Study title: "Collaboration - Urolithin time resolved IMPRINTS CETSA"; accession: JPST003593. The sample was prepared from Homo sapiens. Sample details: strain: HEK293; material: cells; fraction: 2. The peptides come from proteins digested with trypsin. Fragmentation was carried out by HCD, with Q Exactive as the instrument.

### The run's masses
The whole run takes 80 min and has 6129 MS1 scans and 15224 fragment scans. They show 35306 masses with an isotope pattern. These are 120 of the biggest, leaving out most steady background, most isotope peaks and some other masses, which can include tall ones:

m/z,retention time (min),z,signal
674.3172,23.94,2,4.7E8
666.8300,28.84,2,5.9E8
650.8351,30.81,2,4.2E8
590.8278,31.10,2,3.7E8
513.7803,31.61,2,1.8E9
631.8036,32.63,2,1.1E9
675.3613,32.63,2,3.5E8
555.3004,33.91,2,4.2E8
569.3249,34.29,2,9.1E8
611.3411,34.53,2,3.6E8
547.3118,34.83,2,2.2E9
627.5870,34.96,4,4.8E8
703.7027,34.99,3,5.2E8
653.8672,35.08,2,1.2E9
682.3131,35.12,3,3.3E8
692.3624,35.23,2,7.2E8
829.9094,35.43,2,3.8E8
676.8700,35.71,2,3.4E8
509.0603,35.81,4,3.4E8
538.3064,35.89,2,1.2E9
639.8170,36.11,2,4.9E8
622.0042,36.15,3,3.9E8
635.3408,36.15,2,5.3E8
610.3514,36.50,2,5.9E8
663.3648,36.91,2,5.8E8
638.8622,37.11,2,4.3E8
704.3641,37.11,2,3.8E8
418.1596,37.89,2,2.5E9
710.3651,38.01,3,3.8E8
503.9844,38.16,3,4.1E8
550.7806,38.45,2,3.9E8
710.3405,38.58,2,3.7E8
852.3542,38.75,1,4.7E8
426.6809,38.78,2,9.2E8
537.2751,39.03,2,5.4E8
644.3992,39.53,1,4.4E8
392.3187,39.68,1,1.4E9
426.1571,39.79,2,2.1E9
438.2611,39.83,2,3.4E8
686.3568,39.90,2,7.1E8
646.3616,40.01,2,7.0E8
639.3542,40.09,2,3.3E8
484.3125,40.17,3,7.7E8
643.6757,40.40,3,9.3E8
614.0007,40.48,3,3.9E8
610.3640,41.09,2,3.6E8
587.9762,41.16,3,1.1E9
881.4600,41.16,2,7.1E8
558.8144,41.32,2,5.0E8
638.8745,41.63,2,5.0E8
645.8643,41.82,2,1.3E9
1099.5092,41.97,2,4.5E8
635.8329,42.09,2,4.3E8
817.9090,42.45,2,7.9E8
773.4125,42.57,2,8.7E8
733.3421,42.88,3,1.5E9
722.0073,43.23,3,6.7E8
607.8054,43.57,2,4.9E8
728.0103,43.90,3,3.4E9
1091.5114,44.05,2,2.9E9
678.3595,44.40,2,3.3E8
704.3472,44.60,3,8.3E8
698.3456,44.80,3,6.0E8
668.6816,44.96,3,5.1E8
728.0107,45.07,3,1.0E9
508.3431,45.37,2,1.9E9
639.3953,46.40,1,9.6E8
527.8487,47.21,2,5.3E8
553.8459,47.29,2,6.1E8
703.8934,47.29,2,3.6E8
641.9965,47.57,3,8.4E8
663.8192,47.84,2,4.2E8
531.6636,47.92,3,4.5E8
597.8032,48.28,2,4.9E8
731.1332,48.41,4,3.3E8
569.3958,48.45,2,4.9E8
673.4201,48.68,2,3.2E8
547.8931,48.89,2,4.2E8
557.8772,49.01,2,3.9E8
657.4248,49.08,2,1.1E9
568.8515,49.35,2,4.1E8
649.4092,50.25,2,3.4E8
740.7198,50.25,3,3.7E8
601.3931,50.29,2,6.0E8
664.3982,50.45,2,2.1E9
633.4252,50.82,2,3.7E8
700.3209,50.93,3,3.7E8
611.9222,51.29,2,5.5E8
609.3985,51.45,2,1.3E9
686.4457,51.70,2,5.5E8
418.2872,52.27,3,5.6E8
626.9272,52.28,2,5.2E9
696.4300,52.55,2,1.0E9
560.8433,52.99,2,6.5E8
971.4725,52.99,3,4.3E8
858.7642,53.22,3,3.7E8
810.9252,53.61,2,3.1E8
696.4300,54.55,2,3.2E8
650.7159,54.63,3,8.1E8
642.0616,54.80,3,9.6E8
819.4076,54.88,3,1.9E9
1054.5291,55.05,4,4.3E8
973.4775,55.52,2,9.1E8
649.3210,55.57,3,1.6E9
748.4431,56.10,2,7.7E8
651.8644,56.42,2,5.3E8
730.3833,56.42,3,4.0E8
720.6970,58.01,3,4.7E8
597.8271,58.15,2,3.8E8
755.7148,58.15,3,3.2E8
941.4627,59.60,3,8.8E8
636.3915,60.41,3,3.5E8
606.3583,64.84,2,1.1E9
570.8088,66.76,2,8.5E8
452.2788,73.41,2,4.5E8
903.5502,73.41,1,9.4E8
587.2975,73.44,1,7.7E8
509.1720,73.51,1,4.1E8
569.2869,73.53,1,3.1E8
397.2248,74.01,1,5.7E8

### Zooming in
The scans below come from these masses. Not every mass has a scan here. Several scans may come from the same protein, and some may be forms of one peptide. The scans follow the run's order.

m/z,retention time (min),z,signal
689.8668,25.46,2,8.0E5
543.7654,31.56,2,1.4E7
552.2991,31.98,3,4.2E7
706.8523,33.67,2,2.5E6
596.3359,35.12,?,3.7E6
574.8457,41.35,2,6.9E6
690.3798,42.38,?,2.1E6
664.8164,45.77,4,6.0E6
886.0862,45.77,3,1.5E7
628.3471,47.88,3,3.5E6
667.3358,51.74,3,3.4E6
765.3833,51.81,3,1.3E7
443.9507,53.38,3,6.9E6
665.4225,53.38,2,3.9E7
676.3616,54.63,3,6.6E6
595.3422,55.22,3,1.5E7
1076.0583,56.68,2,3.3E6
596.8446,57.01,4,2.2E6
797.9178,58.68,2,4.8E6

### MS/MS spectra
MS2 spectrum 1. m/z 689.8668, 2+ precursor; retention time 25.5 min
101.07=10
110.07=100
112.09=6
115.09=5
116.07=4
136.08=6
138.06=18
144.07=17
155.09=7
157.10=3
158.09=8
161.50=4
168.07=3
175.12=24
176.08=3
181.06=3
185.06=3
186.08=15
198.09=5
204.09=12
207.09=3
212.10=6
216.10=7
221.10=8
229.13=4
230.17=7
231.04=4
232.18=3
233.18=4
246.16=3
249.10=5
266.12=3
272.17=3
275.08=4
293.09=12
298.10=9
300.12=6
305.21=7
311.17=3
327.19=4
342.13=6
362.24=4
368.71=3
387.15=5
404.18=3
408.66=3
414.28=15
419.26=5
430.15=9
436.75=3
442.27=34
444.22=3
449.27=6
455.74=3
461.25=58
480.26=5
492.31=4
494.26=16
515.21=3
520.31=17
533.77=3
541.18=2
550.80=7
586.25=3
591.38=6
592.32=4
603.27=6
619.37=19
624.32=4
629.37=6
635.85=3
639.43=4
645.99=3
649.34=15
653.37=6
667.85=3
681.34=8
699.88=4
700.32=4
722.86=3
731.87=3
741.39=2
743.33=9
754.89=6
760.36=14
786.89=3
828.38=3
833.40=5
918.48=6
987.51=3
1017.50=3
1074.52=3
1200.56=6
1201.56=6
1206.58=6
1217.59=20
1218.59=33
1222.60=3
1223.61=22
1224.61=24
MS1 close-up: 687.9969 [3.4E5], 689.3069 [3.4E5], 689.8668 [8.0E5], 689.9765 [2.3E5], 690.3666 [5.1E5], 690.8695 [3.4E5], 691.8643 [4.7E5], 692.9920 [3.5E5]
Putative IDs:
  (+304.21)-GSAVPSDSQAR (almost certain, 99%)
Source protein: Single-stranded DNA-binding protein 4 (SSBP4, Q9BWG4)
Assignments: 101.07 -> immonium Q, 112.09 -> immonium R-NH3, 158.09 -> y1-NH3, 175.12 -> y1, 229.13 -> y2-NH3, 246.16 -> y2, 300.12 -> int. PSD, 305.21 -> cleaved tag, 362.24 -> b1, 387.15 -> int. PSDS, 444.22 -> y4-NH3, 449.27 -> b2, 461.25 -> y4, 492.31 -> a3, 515.21 -> int. PSDSQ, 520.31 -> b3, 586.25 -> int. PSDSQA, 591.38 -> a4, 619.37 -> b4, 743.33 -> y7-NH3, 760.36 -> y7, 918.48 -> b7, 987.51 -> b8-H2O, 1017.50 -> y10

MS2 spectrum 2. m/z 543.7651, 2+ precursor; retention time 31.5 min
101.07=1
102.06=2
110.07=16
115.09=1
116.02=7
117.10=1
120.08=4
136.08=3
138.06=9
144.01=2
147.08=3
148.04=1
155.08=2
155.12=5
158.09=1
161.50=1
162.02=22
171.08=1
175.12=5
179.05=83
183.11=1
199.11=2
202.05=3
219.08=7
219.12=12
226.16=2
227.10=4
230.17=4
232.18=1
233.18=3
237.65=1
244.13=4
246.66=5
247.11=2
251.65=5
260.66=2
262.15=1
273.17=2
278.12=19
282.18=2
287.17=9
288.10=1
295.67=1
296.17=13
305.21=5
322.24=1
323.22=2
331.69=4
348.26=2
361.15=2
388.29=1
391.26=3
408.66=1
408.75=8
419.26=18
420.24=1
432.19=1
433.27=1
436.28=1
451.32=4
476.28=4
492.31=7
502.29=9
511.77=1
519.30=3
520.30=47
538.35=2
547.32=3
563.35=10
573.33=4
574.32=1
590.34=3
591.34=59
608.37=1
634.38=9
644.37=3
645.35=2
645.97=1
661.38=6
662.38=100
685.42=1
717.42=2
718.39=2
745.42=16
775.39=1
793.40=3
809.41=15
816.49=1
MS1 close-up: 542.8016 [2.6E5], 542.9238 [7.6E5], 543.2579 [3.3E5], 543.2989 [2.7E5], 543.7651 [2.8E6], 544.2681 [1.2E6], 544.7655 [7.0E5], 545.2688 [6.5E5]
Putative IDs:
  (+304.21)-NTAAM(+15.99)VC(+57.02) (almost certain, 99%)
Source protein: Ribonucleoside-diphosphate reductase large subunit (RRM1, P23921)
Assignments: 179.05 -> y1, 219.08 -> int. AM(+15.99), 219.12 -> int. M(+15.99)V-CO, 244.13 -> int. TAA, 247.11 -> int. M(+15.99)V, 278.12 -> y2, 305.21 -> cleaved tag, 361.15 -> y3-CH4SO, 391.26 -> a1, 419.26 -> b1, 432.19 -> y4-CH4SO, 492.31 -> a2, 502.29 -> b2-H2O, 511.77 -> p-CH4SO^2+, 520.30 -> b2, 563.35 -> a3, 573.33 -> b3-H2O, 574.32 -> b3-NH3, 591.34 -> b3, 634.38 -> a4, 644.37 -> b4-H2O, 645.35 -> b4-NH3, 662.38 -> b4, 745.42 -> b5-CH4SO, 809.41 -> b5

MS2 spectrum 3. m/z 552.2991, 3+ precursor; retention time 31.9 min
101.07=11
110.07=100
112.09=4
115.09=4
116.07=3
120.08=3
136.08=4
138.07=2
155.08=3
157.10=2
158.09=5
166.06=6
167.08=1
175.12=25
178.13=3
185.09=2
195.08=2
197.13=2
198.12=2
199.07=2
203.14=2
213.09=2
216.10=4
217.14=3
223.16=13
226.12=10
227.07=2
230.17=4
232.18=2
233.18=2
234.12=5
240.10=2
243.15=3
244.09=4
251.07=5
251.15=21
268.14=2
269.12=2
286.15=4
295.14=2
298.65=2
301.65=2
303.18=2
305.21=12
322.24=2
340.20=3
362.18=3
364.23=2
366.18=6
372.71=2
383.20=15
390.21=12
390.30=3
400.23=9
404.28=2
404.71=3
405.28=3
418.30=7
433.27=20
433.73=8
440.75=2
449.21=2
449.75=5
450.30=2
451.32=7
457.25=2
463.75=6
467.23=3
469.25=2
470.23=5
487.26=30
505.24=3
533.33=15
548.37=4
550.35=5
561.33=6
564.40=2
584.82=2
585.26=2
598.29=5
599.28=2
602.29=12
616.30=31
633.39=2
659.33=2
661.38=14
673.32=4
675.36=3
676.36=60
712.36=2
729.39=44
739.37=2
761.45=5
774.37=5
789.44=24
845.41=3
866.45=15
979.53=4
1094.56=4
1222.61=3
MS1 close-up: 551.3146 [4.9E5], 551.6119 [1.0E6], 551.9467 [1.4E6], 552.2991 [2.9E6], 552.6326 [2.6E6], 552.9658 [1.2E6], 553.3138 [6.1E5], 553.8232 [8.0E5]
Putative IDs:
  (+304.21)-QQDLHLESPQR (almost certain, 99%)
Source protein: Coiled-coil domain-containing protein 86 (CCDC86, Q9H6F5)
Assignments: 101.07 -> immonium Q, 110.07 -> immonium H, 112.09 -> immonium R-NH3, 157.10 -> int. SP-CO, 158.09 -> y1-NH3, 167.08 -> int. SP-H2O, 175.12 -> y1, 185.09 -> int. SP, 198.12 -> int. PQ-CO, 216.10 -> int. QD-CO, 223.16 -> int. LH-CO, 226.12 -> int. PQ, 244.09 -> int. QD, 251.15 -> int. LH, 286.15 -> y2-NH3, 303.18 -> y2, 305.21 -> cleaved tag, 364.23 -> int. LHL, 366.18 -> int. DLH, 383.20 -> y3-NH3, 400.23 -> y3, 405.28 -> a1, 433.27 -> b1, 433.73 -> y7^2+, 463.75 -> b5^2+, 467.23 -> int. HLES, 469.25 -> y4-H2O, 470.23 -> y4-NH3, 487.26 -> y4, 561.33 -> b2, 584.82 -> b7^2+, 598.29 -> y5-H2O, 599.28 -> y5-NH3, 616.30 -> y5, 659.33 -> b3-NH3, 676.36 -> b3, 712.36 -> y6-NH3, 729.39 -> y6, 761.45 -> a4, 789.44 -> b4, 866.45 -> y7, 979.53 -> y8, 1094.56 -> y9, 1222.61 -> y10

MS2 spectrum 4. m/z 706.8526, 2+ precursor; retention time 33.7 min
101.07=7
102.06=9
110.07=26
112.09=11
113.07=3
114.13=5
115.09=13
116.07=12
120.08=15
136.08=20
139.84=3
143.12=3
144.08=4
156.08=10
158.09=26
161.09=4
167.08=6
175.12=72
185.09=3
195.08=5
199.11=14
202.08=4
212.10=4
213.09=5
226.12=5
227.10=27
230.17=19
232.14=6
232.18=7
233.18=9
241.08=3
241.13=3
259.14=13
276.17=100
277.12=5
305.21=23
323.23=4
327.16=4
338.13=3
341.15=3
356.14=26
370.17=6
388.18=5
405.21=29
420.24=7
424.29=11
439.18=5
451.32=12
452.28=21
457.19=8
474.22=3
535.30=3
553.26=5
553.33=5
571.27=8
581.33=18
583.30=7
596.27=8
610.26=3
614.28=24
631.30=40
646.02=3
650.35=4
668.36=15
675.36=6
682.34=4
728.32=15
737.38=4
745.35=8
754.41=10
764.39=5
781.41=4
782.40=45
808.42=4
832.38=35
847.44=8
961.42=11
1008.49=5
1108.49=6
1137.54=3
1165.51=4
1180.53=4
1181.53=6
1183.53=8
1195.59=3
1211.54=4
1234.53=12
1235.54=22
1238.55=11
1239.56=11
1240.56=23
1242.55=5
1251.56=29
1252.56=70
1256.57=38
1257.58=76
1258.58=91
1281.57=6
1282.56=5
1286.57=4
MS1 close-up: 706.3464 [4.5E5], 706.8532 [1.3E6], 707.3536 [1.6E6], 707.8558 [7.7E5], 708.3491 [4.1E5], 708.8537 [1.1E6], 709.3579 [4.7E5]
Putative IDs:
  (+304.21)-FESNPEETR (almost certain, 99%)
Source protein: Coiled-coil domain-containing protein 86 (CCDC86, Q9H6F5)
Assignments: 102.06 -> immonium E, 112.09 -> immonium R-NH3, 120.08 -> immonium F, 158.09 -> y1-NH3, 175.12 -> y1, 259.14 -> y2-NH3, 276.17 -> y2, 305.21 -> cleaved tag, 338.13 -> int. PEE-H2O, 341.15 -> int. NPE, 356.14 -> int. PEE, 388.18 -> y3-NH3, 405.21 -> y3, 424.29 -> a1, 452.28 -> b1, 457.19 -> int. PEET, 553.33 -> a2, 581.33 -> b2, 614.28 -> y5-NH3, 631.30 -> y5, 650.35 -> b3-H2O, 668.36 -> b3, 728.32 -> y6-NH3, 745.35 -> y6, 754.41 -> a4, 764.39 -> b4-H2O, 782.40 -> b4, 832.38 -> y7, 961.42 -> y8, 1008.49 -> b6, 1137.54 -> b7

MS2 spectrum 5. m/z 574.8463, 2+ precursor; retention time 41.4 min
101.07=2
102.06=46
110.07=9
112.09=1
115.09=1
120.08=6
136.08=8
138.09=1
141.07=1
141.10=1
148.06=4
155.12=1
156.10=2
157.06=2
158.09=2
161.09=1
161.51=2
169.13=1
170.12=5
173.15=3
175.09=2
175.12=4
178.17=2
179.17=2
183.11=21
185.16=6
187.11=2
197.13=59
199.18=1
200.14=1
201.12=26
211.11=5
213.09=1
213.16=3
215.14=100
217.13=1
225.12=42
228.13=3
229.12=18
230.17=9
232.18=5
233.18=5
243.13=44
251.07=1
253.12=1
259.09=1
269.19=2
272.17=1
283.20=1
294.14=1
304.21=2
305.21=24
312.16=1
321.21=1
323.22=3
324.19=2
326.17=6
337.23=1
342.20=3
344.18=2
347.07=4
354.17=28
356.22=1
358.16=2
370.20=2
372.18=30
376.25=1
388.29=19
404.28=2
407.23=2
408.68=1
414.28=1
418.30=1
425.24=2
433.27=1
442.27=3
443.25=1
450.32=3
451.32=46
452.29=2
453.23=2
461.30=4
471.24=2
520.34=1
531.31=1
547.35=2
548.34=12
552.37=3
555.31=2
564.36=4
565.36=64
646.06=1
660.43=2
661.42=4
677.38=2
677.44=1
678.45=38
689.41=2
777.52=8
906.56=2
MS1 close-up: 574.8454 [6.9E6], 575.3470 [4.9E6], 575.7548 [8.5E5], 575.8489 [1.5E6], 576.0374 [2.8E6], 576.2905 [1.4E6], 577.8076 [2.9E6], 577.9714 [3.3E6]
Putative IDs:
  EIEVLNK(+304.21) (almost certain, 98%)
Source protein: Obg-like ATPase 1 (OLA1, Q9NTK5)
Assignments: 102.06 -> a1, 185.16 -> int. VL-CO, 200.14 -> int. LN-CO, 201.12 -> int. EV-CO, 211.11 -> int. EV-H2O, 213.16 -> int. VL, 215.14 -> a2, 225.12 -> b2-H2O, 228.13 -> int. LN, 229.12 -> int. EV, 243.13 -> b2, 305.21 -> cleaved tag, 324.19 -> int. IEV-H2O, 342.20 -> int. IEV, 344.18 -> a3, 354.17 -> b3-H2O, 372.18 -> b3, 443.25 -> a4, 451.32 -> y1, 453.23 -> b4-H2O, 471.24 -> b4, 547.35 -> y2-H2O, 548.34 -> y2-NH3, 565.36 -> y2, 660.43 -> y3-H2O, 661.42 -> y3-NH3, 678.45 -> y3, 777.52 -> y4, 906.56 -> y5

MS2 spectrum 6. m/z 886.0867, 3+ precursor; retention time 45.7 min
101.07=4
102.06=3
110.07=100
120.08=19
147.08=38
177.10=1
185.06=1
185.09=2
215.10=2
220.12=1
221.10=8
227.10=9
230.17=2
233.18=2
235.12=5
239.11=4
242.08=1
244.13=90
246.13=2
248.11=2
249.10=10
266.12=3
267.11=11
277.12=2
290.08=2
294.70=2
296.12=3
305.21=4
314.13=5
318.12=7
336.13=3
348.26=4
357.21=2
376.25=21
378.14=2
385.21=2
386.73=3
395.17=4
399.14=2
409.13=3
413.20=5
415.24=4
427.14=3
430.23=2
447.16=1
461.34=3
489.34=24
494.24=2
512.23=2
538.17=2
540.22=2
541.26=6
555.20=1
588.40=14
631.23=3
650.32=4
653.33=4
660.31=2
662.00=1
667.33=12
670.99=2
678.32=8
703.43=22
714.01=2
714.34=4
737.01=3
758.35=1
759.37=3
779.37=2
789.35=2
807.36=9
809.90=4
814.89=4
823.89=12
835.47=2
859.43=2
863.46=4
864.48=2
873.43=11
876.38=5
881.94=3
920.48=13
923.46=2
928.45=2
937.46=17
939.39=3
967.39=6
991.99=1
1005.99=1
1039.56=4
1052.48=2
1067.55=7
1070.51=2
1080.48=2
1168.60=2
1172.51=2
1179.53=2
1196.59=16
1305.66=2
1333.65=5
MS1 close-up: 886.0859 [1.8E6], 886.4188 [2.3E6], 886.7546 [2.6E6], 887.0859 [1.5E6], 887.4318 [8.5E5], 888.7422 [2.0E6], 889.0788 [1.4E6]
Putative IDs:
  (+304.21)-AIVDC(+57.02)GFEHPSEVQHEC(+57.02)IPQ (almost certain, 99%)
Source protein: Spliceosome RNA helicase DDX39B (DDX39B, Q13838) (or a close relative)
Assignments: 101.07 -> immonium Q, 102.06 -> immonium E, 110.07 -> immonium H, 120.08 -> immonium F, 147.08 -> y1, 185.09 -> int. PS, 215.10 -> int. VD, 227.10 -> y2-NH3, 235.12 -> int. HP, 239.11 -> int. EH-CO, 244.13 -> y2, 249.10 -> int. EH-H2O, 266.12 -> int. QH, 267.11 -> int. EH, 277.12 -> int. FE, 290.08 -> int. EC(+57.02), 296.12 -> int. PSE-H2O, 305.21 -> cleaved tag, 314.13 -> int. PSE, 348.26 -> a1, 357.21 -> y3, 376.25 -> b1, 395.17 -> int. QHE, 409.13 -> int. HEC(+57.02)-H2O, 413.20 -> int. PSEV, 427.14 -> int. HEC(+57.02), 461.34 -> a2, 489.34 -> b2, 494.24 -> int. EVQH, 540.22 -> int. HEC(+57.02)I, 541.26 -> int. PSEVQ, 555.20 -> int. QHEC(+57.02), 588.40 -> b3, 667.33 -> b9^2+, 678.32 -> int. PSEVQH, 703.43 -> b4, 759.37 -> b11^2+, 814.89 -> b12-H2O^2+, 823.89 -> b12^2+, 835.47 -> a5, 863.46 -> b5, 873.43 -> b13^2+, 920.48 -> b6, 928.45 -> b14-H2O^2+, 937.46 -> b14^2+, 1005.99 -> b15^2+, 1039.56 -> a7, 1067.55 -> b7, 1070.51 -> b16^2+, 1168.60 -> a8, 1196.59 -> b8, 1305.66 -> a9, 1333.65 -> b9

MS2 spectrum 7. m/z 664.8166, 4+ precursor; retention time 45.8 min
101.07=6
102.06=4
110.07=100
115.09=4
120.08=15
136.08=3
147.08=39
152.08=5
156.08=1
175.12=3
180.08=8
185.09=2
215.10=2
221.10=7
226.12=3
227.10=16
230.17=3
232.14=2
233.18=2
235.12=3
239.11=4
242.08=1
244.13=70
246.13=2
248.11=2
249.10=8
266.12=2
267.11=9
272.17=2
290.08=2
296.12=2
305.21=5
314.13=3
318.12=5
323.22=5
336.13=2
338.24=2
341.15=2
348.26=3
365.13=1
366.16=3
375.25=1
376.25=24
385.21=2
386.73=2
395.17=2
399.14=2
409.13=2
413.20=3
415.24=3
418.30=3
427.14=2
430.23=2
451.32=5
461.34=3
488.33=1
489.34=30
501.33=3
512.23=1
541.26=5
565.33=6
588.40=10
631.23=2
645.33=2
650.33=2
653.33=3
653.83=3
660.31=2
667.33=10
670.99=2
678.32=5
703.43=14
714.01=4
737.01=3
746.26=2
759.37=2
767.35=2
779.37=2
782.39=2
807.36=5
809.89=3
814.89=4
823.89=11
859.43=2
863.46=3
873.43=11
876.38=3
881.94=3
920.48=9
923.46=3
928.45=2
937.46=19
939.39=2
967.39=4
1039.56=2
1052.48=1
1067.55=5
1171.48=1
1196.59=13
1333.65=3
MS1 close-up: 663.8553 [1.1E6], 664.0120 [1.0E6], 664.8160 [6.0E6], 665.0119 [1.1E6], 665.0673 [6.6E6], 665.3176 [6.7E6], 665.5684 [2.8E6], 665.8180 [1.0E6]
The same neutral mass as scan 6, at another charge and at about the same time. The peaks in common include scan 6's b9, b9^2+, b11^2+, b12^2+, b13^2+, b14^2+, y1 and y2.
Putative IDs:
  (+304.21)-AIVDC(+57.02)GFEHPSEVQHEC(+57.02)IPQ (almost certain, 99%)
Source protein: Spliceosome RNA helicase DDX39B (DDX39B, Q13838) (or a close relative)
Assignments: 101.07 -> immonium Q, 102.06 -> immonium E, 110.07 -> immonium H, 120.08 -> immonium F, 147.08 -> y1, 185.09 -> int. PS, 215.10 -> int. VD, 226.12 -> y2-H2O, 227.10 -> y2-NH3, 235.12 -> int. HP, 239.11 -> int. EH-CO, 244.13 -> y2, 249.10 -> int. EH-H2O, 266.12 -> int. QH, 267.11 -> int. EH, 290.08 -> int. EC(+57.02), 296.12 -> int. PSE-H2O, 305.21 -> cleaved tag, 314.13 -> int. PSE, 348.26 -> a1, 365.13 -> int. C(+57.02)GF, 376.25 -> b1, 395.17 -> int. QHE, 409.13 -> int. HEC(+57.02)-H2O, 413.20 -> int. PSEV, 427.14 -> int. HEC(+57.02), 461.34 -> a2, 489.34 -> b2, 541.26 -> int. PSEVQ, 588.40 -> b3, 660.31 -> p-H2O^4+, 667.33 -> b9^2+, 670.99 -> b15^3+, 678.32 -> int. PSEVQH, 703.43 -> b4, 714.01 -> b16^3+, 759.37 -> b11^2+, 767.35 -> b17^3+, 814.89 -> b12-H2O^2+, 823.89 -> b12^2+, 863.46 -> b5, 873.43 -> b13^2+, 920.48 -> b6, 928.45 -> b14-H2O^2+, 937.46 -> b14^2+, 1039.56 -> a7, 1067.55 -> b7, 1196.59 -> b8, 1333.65 -> b9

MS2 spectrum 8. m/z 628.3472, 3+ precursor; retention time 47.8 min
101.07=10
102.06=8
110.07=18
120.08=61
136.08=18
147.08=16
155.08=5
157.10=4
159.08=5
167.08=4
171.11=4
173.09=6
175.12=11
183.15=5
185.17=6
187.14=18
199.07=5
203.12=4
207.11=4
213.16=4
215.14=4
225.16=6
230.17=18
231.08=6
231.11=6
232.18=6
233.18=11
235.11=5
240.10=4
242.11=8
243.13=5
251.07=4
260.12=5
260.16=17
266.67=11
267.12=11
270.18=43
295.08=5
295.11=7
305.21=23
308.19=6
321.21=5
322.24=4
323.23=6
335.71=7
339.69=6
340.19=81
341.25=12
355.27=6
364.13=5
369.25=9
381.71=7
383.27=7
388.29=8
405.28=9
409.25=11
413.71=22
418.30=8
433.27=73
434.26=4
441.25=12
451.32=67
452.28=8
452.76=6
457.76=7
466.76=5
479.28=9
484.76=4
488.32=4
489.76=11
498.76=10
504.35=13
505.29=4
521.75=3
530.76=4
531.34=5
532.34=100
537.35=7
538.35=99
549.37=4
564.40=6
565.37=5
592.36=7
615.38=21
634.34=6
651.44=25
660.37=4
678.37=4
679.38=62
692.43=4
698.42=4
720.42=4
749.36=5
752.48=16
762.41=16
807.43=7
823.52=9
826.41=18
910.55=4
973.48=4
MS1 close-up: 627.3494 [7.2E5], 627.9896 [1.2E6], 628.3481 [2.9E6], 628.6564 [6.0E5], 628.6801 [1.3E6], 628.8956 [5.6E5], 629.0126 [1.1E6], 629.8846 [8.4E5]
Putative IDs:
  (+304.21)-QVM(+15.99)M(+15.99)FSATLSK(+304.21) (almost certain, 99%)
Source protein: Spliceosome RNA helicase DDX39B (DDX39B, Q13838)
Assignments: 101.07 -> immonium Q, 120.08 -> immonium F, 155.08 -> int. AT-H2O, 159.08 -> int. SA, 173.09 -> int. AT, 187.14 -> int. TL-CO, 207.11 -> int. FS-CO, 215.14 -> int. TL, 235.11 -> int. FS, 242.11 -> int. SAT-H2O, 260.12 -> int. SAT, 267.12 -> int. M(+15.99)F-CO, 295.08 -> int. M(+15.99)M(+15.99), 295.11 -> int. M(+15.99)F, 305.21 -> cleaved tag, 405.28 -> a1, 433.27 -> b1, 451.32 -> y1, 504.35 -> a2, 532.34 -> b2, 538.35 -> y2, 615.38 -> b3-CH4SO, 651.44 -> y3, 679.38 -> b3, 752.48 -> y4, 762.41 -> b4-CH4SO, 823.52 -> y5, 826.41 -> b4, 910.55 -> y6, 973.48 -> b5

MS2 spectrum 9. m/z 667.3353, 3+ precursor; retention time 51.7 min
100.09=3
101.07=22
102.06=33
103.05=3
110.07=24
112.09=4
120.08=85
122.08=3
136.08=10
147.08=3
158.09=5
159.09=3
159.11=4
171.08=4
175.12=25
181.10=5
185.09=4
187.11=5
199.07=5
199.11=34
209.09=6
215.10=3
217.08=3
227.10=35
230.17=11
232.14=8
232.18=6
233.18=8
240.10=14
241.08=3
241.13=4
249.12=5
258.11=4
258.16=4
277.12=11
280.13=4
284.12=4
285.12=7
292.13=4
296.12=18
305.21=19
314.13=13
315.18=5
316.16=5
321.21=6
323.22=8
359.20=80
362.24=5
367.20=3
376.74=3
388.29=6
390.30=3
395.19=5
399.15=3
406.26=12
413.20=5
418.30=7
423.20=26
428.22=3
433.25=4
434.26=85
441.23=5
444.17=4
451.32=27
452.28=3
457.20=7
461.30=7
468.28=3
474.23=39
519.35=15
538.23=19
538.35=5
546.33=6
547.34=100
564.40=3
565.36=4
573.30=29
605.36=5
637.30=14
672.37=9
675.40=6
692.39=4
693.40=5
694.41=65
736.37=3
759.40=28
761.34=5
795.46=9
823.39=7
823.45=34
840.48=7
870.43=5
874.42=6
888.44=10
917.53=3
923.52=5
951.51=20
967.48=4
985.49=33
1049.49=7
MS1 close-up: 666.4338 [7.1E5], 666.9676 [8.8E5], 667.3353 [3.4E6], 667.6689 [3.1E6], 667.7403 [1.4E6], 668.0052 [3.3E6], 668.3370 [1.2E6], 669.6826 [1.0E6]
Putative IDs:
  (+304.21)-EIFEQPESVVN(+0.98)TM(+15.99)R (almost certain, 99%)
Source protein: Glutamine--fructose-6-phosphate aminotransferase [isomerizing] 1 (GFPT1, Q06210)
Assignments: 101.07 -> immonium Q, 102.06 -> immonium E, 112.09 -> immonium R-NH3, 120.08 -> immonium F, 158.09 -> y1-NH3, 175.12 -> y1, 258.16 -> y2-CH4SO, 296.12 -> int. PES-H2O, 305.21 -> cleaved tag, 314.13 -> int. PES, 359.20 -> y3-CH4SO, 406.26 -> a1, 413.20 -> int. PESV, 423.20 -> y3, 434.26 -> b1, 474.23 -> y4-CH4SO, 519.35 -> a2, 538.23 -> y4, 547.34 -> b2, 573.30 -> y5-CH4SO, 637.30 -> y5, 672.37 -> y6-CH4SO, 694.41 -> b3, 736.37 -> y6, 759.40 -> y7-CH4SO, 795.46 -> a4, 823.39 -> y7, 823.45 -> b4, 888.44 -> y8-CH4SO, 923.52 -> a5, 951.51 -> b5, 985.49 -> y9-CH4SO, 1049.49 -> y9

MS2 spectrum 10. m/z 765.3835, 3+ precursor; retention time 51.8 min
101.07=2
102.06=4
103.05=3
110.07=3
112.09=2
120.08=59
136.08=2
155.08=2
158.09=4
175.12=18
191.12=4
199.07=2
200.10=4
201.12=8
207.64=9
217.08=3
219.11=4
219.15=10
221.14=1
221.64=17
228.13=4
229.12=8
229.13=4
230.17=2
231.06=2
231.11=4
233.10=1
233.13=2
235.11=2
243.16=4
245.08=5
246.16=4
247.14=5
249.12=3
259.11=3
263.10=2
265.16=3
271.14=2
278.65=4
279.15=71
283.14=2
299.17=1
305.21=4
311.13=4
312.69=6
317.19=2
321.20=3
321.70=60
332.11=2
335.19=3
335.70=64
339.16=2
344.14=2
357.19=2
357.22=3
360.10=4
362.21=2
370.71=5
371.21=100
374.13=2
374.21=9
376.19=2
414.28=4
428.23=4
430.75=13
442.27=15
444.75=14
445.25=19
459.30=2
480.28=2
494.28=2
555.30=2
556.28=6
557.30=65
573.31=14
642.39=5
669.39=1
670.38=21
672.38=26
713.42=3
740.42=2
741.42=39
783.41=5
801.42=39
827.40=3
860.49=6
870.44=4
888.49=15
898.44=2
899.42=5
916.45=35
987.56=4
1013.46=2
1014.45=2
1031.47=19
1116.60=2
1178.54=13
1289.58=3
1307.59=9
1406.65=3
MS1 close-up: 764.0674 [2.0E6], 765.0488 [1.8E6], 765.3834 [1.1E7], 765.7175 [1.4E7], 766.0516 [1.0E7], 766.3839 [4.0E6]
Putative IDs:
  (+304.21)-HDIAFVEFDN(+0.98)EVQAGAAR (almost certain, 99%)
Source protein: U1 small nuclear ribonucleoprotein A (SNRPA, P09012)
Assignments: 101.07 -> immonium Q, 102.06 -> immonium E, 110.07 -> immonium H, 112.09 -> immonium R-NH3, 120.08 -> immonium F, 158.09 -> y1-NH3, 175.12 -> y1, 191.12 -> int. AF-CO, 200.10 -> int. QA, 201.12 -> int. DI-CO, 217.08 -> int. N(+0.98)E-CO, 219.11 -> int. AF, 219.15 -> int. FV-CO, 221.64 -> b1^2+, 228.13 -> int. VQ, 229.12 -> int. DI, 229.13 -> y2-NH3, 231.06 -> int. DN(+0.98), 235.11 -> int. FD-CO, 245.08 -> int. N(+0.98)E, 246.16 -> y2, 247.14 -> int. FV, 263.10 -> int. FD, 271.14 -> int. AGAA, 279.15 -> b2^2+, 299.17 -> int. VQA, 305.21 -> cleaved tag, 317.19 -> y3, 335.70 -> b3^2+, 344.14 -> int. N(+0.98)EV, 357.19 -> y4-NH3, 360.10 -> int. DN(+0.98)E, 362.21 -> b4-H2O^2+, 371.21 -> b4^2+, 374.21 -> y4, 376.19 -> int. FVE, 414.28 -> a1, 428.23 -> y5-NH3, 442.27 -> b1, 444.75 -> b5^2+, 445.25 -> y5, 494.28 -> b6^2+, 556.28 -> y6-NH3, 557.30 -> b2, 573.31 -> y6, 642.39 -> a3, 670.38 -> b3, 672.38 -> y7, 713.42 -> a4, 741.42 -> b4, 783.41 -> y8-H2O, 801.42 -> y8, 860.49 -> a5, 888.49 -> b5, 898.44 -> y9-H2O, 899.42 -> y9-NH3, 916.45 -> y9, 987.56 -> b6, 1013.46 -> y10-H2O, 1014.45 -> y10-NH3, 1031.47 -> y10, 1116.60 -> b7, 1178.54 -> y11, 1289.58 -> y12-H2O, 1307.59 -> y12, 1406.65 -> y13

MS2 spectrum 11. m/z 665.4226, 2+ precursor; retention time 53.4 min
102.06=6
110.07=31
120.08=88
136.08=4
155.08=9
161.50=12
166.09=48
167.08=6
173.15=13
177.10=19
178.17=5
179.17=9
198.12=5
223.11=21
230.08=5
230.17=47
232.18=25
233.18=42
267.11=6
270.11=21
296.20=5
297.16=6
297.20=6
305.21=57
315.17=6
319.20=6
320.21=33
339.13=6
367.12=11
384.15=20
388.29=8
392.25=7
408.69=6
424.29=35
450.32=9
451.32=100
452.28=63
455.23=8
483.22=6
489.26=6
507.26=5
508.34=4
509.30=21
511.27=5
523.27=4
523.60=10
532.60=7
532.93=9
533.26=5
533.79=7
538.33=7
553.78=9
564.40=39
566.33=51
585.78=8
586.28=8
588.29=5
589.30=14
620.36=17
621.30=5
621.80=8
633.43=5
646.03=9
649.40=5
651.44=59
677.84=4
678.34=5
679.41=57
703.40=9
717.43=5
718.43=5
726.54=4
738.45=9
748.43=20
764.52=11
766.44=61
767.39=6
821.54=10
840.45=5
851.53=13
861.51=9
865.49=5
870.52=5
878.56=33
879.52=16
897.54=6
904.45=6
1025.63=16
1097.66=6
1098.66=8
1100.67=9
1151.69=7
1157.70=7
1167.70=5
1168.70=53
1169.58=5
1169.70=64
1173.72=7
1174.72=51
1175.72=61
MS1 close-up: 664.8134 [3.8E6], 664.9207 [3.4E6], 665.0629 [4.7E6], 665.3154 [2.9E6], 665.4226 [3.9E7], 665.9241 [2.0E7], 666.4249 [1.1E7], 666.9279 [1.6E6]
Putative IDs:
  (+304.21)-FGGLSIK(+304.21) (almost certain, 99%)
Source protein: Spliceosome RNA helicase DDX39B (DDX39B, Q13838) (or a close relative)
Assignments: 120.08 -> immonium F, 305.21 -> cleaved tag, 315.17 -> int. GGLS, 424.29 -> a1, 451.32 -> y1, 452.28 -> b1, 509.30 -> b2, 538.33 -> a3, 564.40 -> y2, 566.33 -> b3, 633.43 -> y3-H2O, 651.44 -> y3, 679.41 -> b4, 738.45 -> a5, 748.43 -> b5-H2O, 764.52 -> y4, 766.44 -> b5, 821.54 -> y5, 861.51 -> b6-H2O, 878.56 -> y6

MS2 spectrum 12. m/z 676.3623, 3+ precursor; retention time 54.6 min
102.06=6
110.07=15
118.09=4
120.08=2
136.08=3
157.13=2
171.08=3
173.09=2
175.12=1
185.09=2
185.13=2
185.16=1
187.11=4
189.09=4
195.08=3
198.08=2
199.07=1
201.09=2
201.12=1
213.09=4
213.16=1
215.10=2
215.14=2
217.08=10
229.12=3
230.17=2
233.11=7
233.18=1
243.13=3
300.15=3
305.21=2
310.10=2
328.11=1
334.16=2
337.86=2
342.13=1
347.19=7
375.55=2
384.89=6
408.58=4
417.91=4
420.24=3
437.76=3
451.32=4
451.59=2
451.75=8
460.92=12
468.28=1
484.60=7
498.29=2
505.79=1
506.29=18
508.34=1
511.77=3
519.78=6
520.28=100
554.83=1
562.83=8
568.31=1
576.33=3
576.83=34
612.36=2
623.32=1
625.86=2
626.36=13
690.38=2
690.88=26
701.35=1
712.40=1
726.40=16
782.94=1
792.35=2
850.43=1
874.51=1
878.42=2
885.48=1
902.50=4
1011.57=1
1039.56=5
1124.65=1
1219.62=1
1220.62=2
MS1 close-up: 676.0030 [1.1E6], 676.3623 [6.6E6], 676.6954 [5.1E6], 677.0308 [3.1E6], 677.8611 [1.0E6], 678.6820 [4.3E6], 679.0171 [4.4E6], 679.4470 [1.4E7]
Putative IDs:
  (+304.21)-DRPSAAHIVEALETDV (almost certain, 99%)
Source protein: Lymphokine-activated killer T-cell-originated protein kinase (PBK, Q96KB5)
Assignments: 102.06 -> immonium E, 110.07 -> immonium H, 118.09 -> y1, 157.13 -> int. AL-CO, 173.09 -> int. EA-CO, 185.09 -> int. PS, 185.13 -> int. AL, 185.16 -> int. IV-CO, 189.09 -> int. TD-CO, 199.07 -> int. TD-H2O, 201.09 -> int. EA, 201.12 -> int. VE-CO, 213.16 -> int. IV, 215.10 -> y2-H2O, 215.14 -> int. LE-CO, 217.08 -> int. TD, 229.12 -> int. VE, 233.11 -> y2, 243.13 -> int. LE, 300.15 -> int. VEA, 305.21 -> cleaved tag, 334.16 -> y3, 420.24 -> b1, 451.75 -> b6^2+, 511.77 -> b7-NH3^2+, 520.28 -> b7^2+, 568.31 -> b8-NH3^2+, 576.83 -> b8^2+, 626.36 -> b9^2+, 690.88 -> b10^2+, 726.40 -> b11^2+, 782.94 -> b12^2+, 874.51 -> a6, 885.48 -> b6-NH3, 902.50 -> b6, 1011.57 -> a7, 1039.56 -> b7

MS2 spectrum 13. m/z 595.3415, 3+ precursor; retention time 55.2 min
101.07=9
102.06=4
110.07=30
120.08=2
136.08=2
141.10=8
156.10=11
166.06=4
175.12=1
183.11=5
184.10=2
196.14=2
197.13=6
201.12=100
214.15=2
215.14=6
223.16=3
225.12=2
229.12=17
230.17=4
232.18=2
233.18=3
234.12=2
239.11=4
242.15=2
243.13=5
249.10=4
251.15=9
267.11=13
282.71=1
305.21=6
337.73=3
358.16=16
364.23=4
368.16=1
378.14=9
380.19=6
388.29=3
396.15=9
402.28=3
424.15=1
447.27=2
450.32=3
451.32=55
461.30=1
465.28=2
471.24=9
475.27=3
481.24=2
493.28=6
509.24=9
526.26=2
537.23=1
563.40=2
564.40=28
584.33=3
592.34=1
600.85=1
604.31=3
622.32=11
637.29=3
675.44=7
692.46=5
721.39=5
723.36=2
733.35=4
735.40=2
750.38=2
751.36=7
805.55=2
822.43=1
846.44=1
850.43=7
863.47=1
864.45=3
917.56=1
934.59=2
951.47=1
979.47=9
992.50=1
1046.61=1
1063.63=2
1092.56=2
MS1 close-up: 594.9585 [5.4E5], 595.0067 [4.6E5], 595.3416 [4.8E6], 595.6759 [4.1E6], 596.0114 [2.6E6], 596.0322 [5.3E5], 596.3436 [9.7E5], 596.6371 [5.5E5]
Putative IDs:
  DIEIIHEELQLK(+304.21) (almost certain, 99%)
Source protein: Obg-like ATPase 1 (OLA1, Q9NTK5)
Assignments: 101.07 -> immonium Q, 102.06 -> immonium E, 110.07 -> immonium H, 201.12 -> a2, 214.15 -> int. LQ-CO, 215.14 -> int. IE-CO, 223.16 -> int. IH-CO, 225.12 -> int. IE-H2O, 229.12 -> b2, 239.11 -> int. HE-CO, 242.15 -> int. LQ, 243.13 -> int. IE, 249.10 -> int. HE-H2O, 251.15 -> int. IH, 267.11 -> int. HE, 282.71 -> y2^2+, 305.21 -> cleaved tag, 358.16 -> b3, 364.23 -> int. IIH, 378.14 -> int. HEE-H2O, 380.19 -> int. IHE, 396.15 -> int. HEE, 451.32 -> y1, 471.24 -> b4, 481.24 -> b8-H2O^2+, 493.28 -> int. EIIH, 509.24 -> int. IHEE, 564.40 -> y2, 584.33 -> b5, 592.34 -> y7-NH3^2+, 600.85 -> y7^2+, 675.44 -> y3-NH3, 692.46 -> y3, 721.39 -> b6, 805.55 -> y4, 822.43 -> a7, 850.43 -> b7, 917.56 -> y5-NH3, 934.59 -> y5, 951.47 -> a8, 979.47 -> b8, 1046.61 -> y6-NH3, 1063.63 -> y6, 1092.56 -> b9

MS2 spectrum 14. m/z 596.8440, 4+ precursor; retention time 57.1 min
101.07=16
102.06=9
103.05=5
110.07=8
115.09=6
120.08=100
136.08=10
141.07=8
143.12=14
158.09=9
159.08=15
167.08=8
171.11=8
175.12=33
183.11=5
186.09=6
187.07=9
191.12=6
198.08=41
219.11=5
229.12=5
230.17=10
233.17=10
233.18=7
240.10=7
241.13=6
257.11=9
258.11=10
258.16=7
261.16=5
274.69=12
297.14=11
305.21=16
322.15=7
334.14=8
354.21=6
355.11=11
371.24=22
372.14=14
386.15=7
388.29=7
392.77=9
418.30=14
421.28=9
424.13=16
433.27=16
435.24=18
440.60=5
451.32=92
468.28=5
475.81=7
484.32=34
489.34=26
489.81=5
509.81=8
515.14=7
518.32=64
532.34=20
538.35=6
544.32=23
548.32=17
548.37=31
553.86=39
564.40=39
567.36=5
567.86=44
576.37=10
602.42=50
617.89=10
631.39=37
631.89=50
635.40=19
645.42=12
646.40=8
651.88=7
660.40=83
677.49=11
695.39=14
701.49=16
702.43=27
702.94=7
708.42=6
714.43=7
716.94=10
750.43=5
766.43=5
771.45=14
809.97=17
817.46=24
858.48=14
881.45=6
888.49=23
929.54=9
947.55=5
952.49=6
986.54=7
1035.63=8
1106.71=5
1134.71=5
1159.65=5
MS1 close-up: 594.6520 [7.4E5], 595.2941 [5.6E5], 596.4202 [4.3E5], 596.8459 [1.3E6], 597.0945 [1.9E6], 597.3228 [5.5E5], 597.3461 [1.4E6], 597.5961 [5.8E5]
Putative IDs:
  (+304.21)-HRPIGIGVQGLADAFILM(+15.99)R (almost certain, 99%)
Source protein: Ribonucleoside-diphosphate reductase large subunit (RRM1, P23921)
Assignments: 101.07 -> immonium Q, 110.07 -> immonium H, 120.08 -> immonium F, 158.09 -> y1-NH3, 175.12 -> y1, 258.11 -> int. ADA, 258.16 -> y2-CH4SO, 305.21 -> cleaved tag, 322.15 -> y2, 334.14 -> int. DAF, 371.24 -> y3-CH4SO, 433.27 -> b5^2+, 435.24 -> y3, 440.60 -> b10^3+, 484.32 -> y4-CH4SO, 489.81 -> b6^2+, 509.81 -> b7-NH3^2+, 518.32 -> b7^2+, 548.32 -> y4, 567.86 -> b8^2+, 631.39 -> y5-CH4SO, 631.89 -> b9^2+, 651.88 -> b10-NH3^2+, 660.40 -> b10^2+, 695.39 -> y5, 702.43 -> y6-CH4SO, 708.42 -> b11-NH3^2+, 716.94 -> b11^2+, 766.43 -> y6, 809.97 -> b13^2+, 817.46 -> y7-CH4SO, 881.45 -> y7, 888.49 -> y8-CH4SO, 952.49 -> y8, 1035.63 -> b7, 1106.71 -> a8, 1134.71 -> b8

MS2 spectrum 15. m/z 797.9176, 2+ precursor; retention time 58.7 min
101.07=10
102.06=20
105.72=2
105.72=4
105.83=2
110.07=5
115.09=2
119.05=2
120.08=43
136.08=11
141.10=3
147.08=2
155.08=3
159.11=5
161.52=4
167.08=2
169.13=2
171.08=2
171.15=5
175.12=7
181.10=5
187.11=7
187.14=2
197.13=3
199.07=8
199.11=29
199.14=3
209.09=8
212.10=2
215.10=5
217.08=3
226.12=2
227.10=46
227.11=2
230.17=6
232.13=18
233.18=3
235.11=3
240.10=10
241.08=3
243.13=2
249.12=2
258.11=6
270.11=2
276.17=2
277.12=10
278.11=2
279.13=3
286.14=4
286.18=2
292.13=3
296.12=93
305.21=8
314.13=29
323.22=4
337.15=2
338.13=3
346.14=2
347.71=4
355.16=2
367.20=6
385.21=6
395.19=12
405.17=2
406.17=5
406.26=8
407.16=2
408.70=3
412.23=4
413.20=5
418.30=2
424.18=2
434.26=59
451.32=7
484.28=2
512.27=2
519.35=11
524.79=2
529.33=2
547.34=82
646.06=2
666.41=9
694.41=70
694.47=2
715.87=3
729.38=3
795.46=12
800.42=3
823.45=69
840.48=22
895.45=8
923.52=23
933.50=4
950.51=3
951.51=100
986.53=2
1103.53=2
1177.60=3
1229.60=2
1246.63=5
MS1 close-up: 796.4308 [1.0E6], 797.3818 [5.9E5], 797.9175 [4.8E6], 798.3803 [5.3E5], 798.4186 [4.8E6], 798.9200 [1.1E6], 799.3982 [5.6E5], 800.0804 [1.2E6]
Relative to scan 9, this peptide measures about 405.16 Da lighter. Shared peaks include scan 9's b1, b2, b3, b4 and b5. Moved by the same mass: that scan's y5 to 232.13 (y2 here).
Putative IDs:
  (+304.21)-EIFEQPESVVN (almost certain, 99%)
Source protein: Glutamine--fructose-6-phosphate aminotransferase [isomerizing] 1 (GFPT1, Q06210)
Assignments: 101.07 -> immonium Q, 102.06 -> immonium E, 120.08 -> immonium F, 159.11 -> int. SV-CO, 171.15 -> int. VV-CO, 187.11 -> int. SV, 199.07 -> int. ES-H2O, 199.11 -> int. PE-CO, 199.14 -> int. VV, 209.09 -> int. PE-H2O, 215.10 -> y2-NH3, 217.08 -> int. ES, 226.12 -> int. QP, 227.10 -> int. PE, 232.13 -> y2, 240.10 -> int. EQ-H2O, 249.12 -> int. FE-CO, 258.11 -> int. EQ, 277.12 -> int. FE, 286.18 -> int. SVV, 296.12 -> int. PES-H2O, 305.21 -> cleaved tag, 314.13 -> int. PES, 337.15 -> int. EQP-H2O, 355.16 -> int. EQP, 405.17 -> int. FEQ, 406.26 -> a1, 413.20 -> int. PESV, 434.26 -> b1, 512.27 -> int. PESVV, 519.35 -> a2, 529.33 -> b2-H2O, 547.34 -> b2, 666.41 -> a3, 694.41 -> b3, 795.46 -> a4, 823.45 -> b4, 923.52 -> a5, 933.50 -> b5-H2O, 951.51 -> b5, 1177.60 -> b7, 1246.63 -> b8-H2O

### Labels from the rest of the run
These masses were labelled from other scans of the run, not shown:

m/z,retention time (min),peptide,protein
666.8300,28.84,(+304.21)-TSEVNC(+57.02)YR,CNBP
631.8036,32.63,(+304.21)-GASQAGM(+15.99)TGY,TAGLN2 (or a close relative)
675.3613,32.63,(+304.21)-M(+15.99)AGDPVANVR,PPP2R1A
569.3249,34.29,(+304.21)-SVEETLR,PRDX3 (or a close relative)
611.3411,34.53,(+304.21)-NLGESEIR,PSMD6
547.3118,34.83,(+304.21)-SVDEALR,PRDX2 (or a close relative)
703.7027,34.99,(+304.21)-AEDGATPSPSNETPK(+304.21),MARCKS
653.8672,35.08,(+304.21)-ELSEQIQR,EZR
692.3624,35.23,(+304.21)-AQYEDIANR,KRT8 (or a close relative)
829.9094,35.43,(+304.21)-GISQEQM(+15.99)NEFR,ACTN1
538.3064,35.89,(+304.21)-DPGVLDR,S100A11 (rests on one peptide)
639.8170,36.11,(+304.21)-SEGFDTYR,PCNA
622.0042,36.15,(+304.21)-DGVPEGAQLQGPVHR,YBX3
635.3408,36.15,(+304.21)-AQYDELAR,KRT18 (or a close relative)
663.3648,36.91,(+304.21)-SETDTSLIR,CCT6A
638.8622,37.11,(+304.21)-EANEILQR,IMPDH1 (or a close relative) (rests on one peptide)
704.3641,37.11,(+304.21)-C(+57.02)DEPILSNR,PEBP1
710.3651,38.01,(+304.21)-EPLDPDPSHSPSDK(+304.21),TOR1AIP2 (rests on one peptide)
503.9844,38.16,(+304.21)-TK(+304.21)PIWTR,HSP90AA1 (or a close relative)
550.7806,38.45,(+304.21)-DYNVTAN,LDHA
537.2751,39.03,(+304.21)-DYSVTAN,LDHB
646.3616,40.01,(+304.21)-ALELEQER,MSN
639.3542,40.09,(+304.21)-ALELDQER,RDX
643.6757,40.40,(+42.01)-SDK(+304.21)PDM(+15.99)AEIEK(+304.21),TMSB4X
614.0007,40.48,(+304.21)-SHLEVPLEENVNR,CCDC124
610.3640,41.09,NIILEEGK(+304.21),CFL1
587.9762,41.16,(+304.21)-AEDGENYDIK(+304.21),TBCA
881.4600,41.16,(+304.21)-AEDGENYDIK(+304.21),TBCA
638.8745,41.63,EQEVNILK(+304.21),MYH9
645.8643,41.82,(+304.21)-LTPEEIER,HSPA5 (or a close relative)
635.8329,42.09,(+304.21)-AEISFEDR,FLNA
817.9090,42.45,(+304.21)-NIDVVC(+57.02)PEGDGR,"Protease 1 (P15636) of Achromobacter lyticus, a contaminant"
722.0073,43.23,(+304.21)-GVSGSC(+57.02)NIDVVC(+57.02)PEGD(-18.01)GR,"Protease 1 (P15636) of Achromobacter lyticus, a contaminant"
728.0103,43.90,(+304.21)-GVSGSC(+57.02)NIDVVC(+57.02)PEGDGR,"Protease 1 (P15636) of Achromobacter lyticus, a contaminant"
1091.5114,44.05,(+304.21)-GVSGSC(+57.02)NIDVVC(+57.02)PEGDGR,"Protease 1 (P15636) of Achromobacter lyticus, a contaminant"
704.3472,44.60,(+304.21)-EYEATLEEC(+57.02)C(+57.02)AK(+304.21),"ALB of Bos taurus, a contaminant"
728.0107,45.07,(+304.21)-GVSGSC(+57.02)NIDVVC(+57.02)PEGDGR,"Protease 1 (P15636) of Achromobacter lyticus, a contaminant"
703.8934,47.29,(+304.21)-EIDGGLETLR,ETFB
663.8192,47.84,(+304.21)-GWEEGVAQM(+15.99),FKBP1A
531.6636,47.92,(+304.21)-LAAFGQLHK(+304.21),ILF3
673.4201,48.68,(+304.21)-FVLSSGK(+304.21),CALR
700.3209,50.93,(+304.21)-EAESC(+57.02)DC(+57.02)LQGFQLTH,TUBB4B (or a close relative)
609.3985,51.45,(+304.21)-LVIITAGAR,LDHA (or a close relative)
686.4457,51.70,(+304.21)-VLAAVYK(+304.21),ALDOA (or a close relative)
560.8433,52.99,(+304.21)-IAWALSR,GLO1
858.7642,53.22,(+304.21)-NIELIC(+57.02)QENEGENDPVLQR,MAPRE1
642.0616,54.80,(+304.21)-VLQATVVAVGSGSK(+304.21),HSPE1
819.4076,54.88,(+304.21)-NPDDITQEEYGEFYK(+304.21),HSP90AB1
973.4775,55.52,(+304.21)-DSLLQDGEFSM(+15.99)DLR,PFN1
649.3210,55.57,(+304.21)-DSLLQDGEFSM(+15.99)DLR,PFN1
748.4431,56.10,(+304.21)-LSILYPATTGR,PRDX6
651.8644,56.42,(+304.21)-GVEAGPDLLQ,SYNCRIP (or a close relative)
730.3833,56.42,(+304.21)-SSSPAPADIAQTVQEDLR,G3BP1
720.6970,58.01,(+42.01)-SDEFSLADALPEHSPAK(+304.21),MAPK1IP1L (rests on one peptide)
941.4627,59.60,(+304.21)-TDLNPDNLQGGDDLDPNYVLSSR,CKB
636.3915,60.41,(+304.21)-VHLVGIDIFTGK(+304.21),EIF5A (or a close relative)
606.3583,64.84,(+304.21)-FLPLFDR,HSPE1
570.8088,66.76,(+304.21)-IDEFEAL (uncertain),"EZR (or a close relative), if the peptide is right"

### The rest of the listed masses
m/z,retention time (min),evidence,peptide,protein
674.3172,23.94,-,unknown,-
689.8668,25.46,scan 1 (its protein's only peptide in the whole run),(+304.21)-GSAVPSDSQAR,SSBP4 (rests on one peptide)
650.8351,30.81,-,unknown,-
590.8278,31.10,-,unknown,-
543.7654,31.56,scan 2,(+304.21)-NTAAM(+15.99)VC(+57.02),RRM1
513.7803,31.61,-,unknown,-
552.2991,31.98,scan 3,(+304.21)-QQDLHLESPQR,CCDC86
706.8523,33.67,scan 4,(+304.21)-FESNPEETR,CCDC86
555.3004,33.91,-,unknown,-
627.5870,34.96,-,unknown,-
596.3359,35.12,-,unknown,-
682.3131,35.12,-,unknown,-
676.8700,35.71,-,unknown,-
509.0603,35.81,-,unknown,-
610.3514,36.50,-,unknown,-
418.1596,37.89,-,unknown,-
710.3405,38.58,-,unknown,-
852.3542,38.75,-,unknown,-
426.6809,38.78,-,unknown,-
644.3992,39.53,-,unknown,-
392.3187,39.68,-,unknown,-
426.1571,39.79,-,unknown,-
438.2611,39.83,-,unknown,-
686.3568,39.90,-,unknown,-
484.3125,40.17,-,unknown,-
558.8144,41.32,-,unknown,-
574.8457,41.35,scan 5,EIEVLNK(+304.21),OLA1
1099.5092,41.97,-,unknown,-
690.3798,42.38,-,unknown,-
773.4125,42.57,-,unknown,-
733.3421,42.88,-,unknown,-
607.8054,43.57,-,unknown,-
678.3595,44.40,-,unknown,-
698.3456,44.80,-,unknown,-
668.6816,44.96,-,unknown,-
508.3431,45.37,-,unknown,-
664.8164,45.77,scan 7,(+304.21)-AIVDC(+57.02)GFEHPSEVQHEC(+57.02)IPQ,DDX39B (or a close relative)
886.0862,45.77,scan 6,(+304.21)-AIVDC(+57.02)GFEHPSEVQHEC(+57.02)IPQ,DDX39B (or a close relative)
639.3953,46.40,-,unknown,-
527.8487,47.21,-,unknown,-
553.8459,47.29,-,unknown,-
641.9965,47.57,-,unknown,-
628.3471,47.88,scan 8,(+304.21)-QVM(+15.99)M(+15.99)FSATLSK(+304.21),DDX39B
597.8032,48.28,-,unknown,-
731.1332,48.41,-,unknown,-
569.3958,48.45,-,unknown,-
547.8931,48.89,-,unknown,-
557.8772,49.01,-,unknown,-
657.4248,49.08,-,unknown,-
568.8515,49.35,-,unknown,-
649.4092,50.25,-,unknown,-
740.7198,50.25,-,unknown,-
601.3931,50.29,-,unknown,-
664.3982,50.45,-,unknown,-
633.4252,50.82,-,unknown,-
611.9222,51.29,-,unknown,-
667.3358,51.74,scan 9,(+304.21)-EIFEQPESVVN(+0.98)TM(+15.99)R,GFPT1
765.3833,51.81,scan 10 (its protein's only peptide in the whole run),(+304.21)-HDIAFVEFDN(+0.98)EVQAGAAR,SNRPA (rests on one peptide)
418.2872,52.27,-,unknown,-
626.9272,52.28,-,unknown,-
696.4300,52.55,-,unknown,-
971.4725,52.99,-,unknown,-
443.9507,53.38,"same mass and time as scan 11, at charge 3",(+304.21)-FGGLSIK(+304.21),DDX39B (or a close relative)
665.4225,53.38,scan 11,(+304.21)-FGGLSIK(+304.21),DDX39B (or a close relative)
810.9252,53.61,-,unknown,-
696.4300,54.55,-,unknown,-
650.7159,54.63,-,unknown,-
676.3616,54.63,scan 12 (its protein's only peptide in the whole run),(+304.21)-DRPSAAHIVEALETDV,PBK (rests on one peptide)
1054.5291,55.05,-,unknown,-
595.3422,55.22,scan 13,DIEIIHEELQLK(+304.21),OLA1
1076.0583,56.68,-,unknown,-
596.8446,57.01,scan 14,(+304.21)-HRPIGIGVQGLADAFILM(+15.99)R,RRM1
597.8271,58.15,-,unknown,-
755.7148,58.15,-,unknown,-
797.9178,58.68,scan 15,(+304.21)-EIFEQPESVVN,GFPT1
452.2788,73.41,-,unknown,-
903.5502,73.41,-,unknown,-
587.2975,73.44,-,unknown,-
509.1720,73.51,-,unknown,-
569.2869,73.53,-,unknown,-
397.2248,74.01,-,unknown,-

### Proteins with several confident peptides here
- Scans 2 and 14: 2 peptides of Ribonucleoside-diphosphate reductase large subunit (RRM1, P23921). These scans cover residues 498-516 and 773-779 of its 792 residues.
- Scans 3 and 4: 2 peptides of Coiled-coil domain-containing protein 86 (CCDC86, Q9H6F5). These scans cover residues 35-43 and 95-105 of its 360 residues.
- Scans 5 and 13: 2 peptides of Obg-like ATPase 1 (OLA1, Q9NTK5). These scans cover residues 144-155 and 210-216 of its 396 residues.
- Scans 6, 7, 8 and 11: 3 peptides of Spliceosome RNA helicase DDX39B (DDX39B, Q13838). These scans cover residues 59-78, 149-155 and 223-233 of its 428 residues. 2 of the peptides could also come from a close relative.
- Scans 9 and 15: 2 peptides of Glutamine--fructose-6-phosphate aminotransferase [isomerizing] 1 (GFPT1, Q06210). These scans cover residues 346-359 of its 699 residues.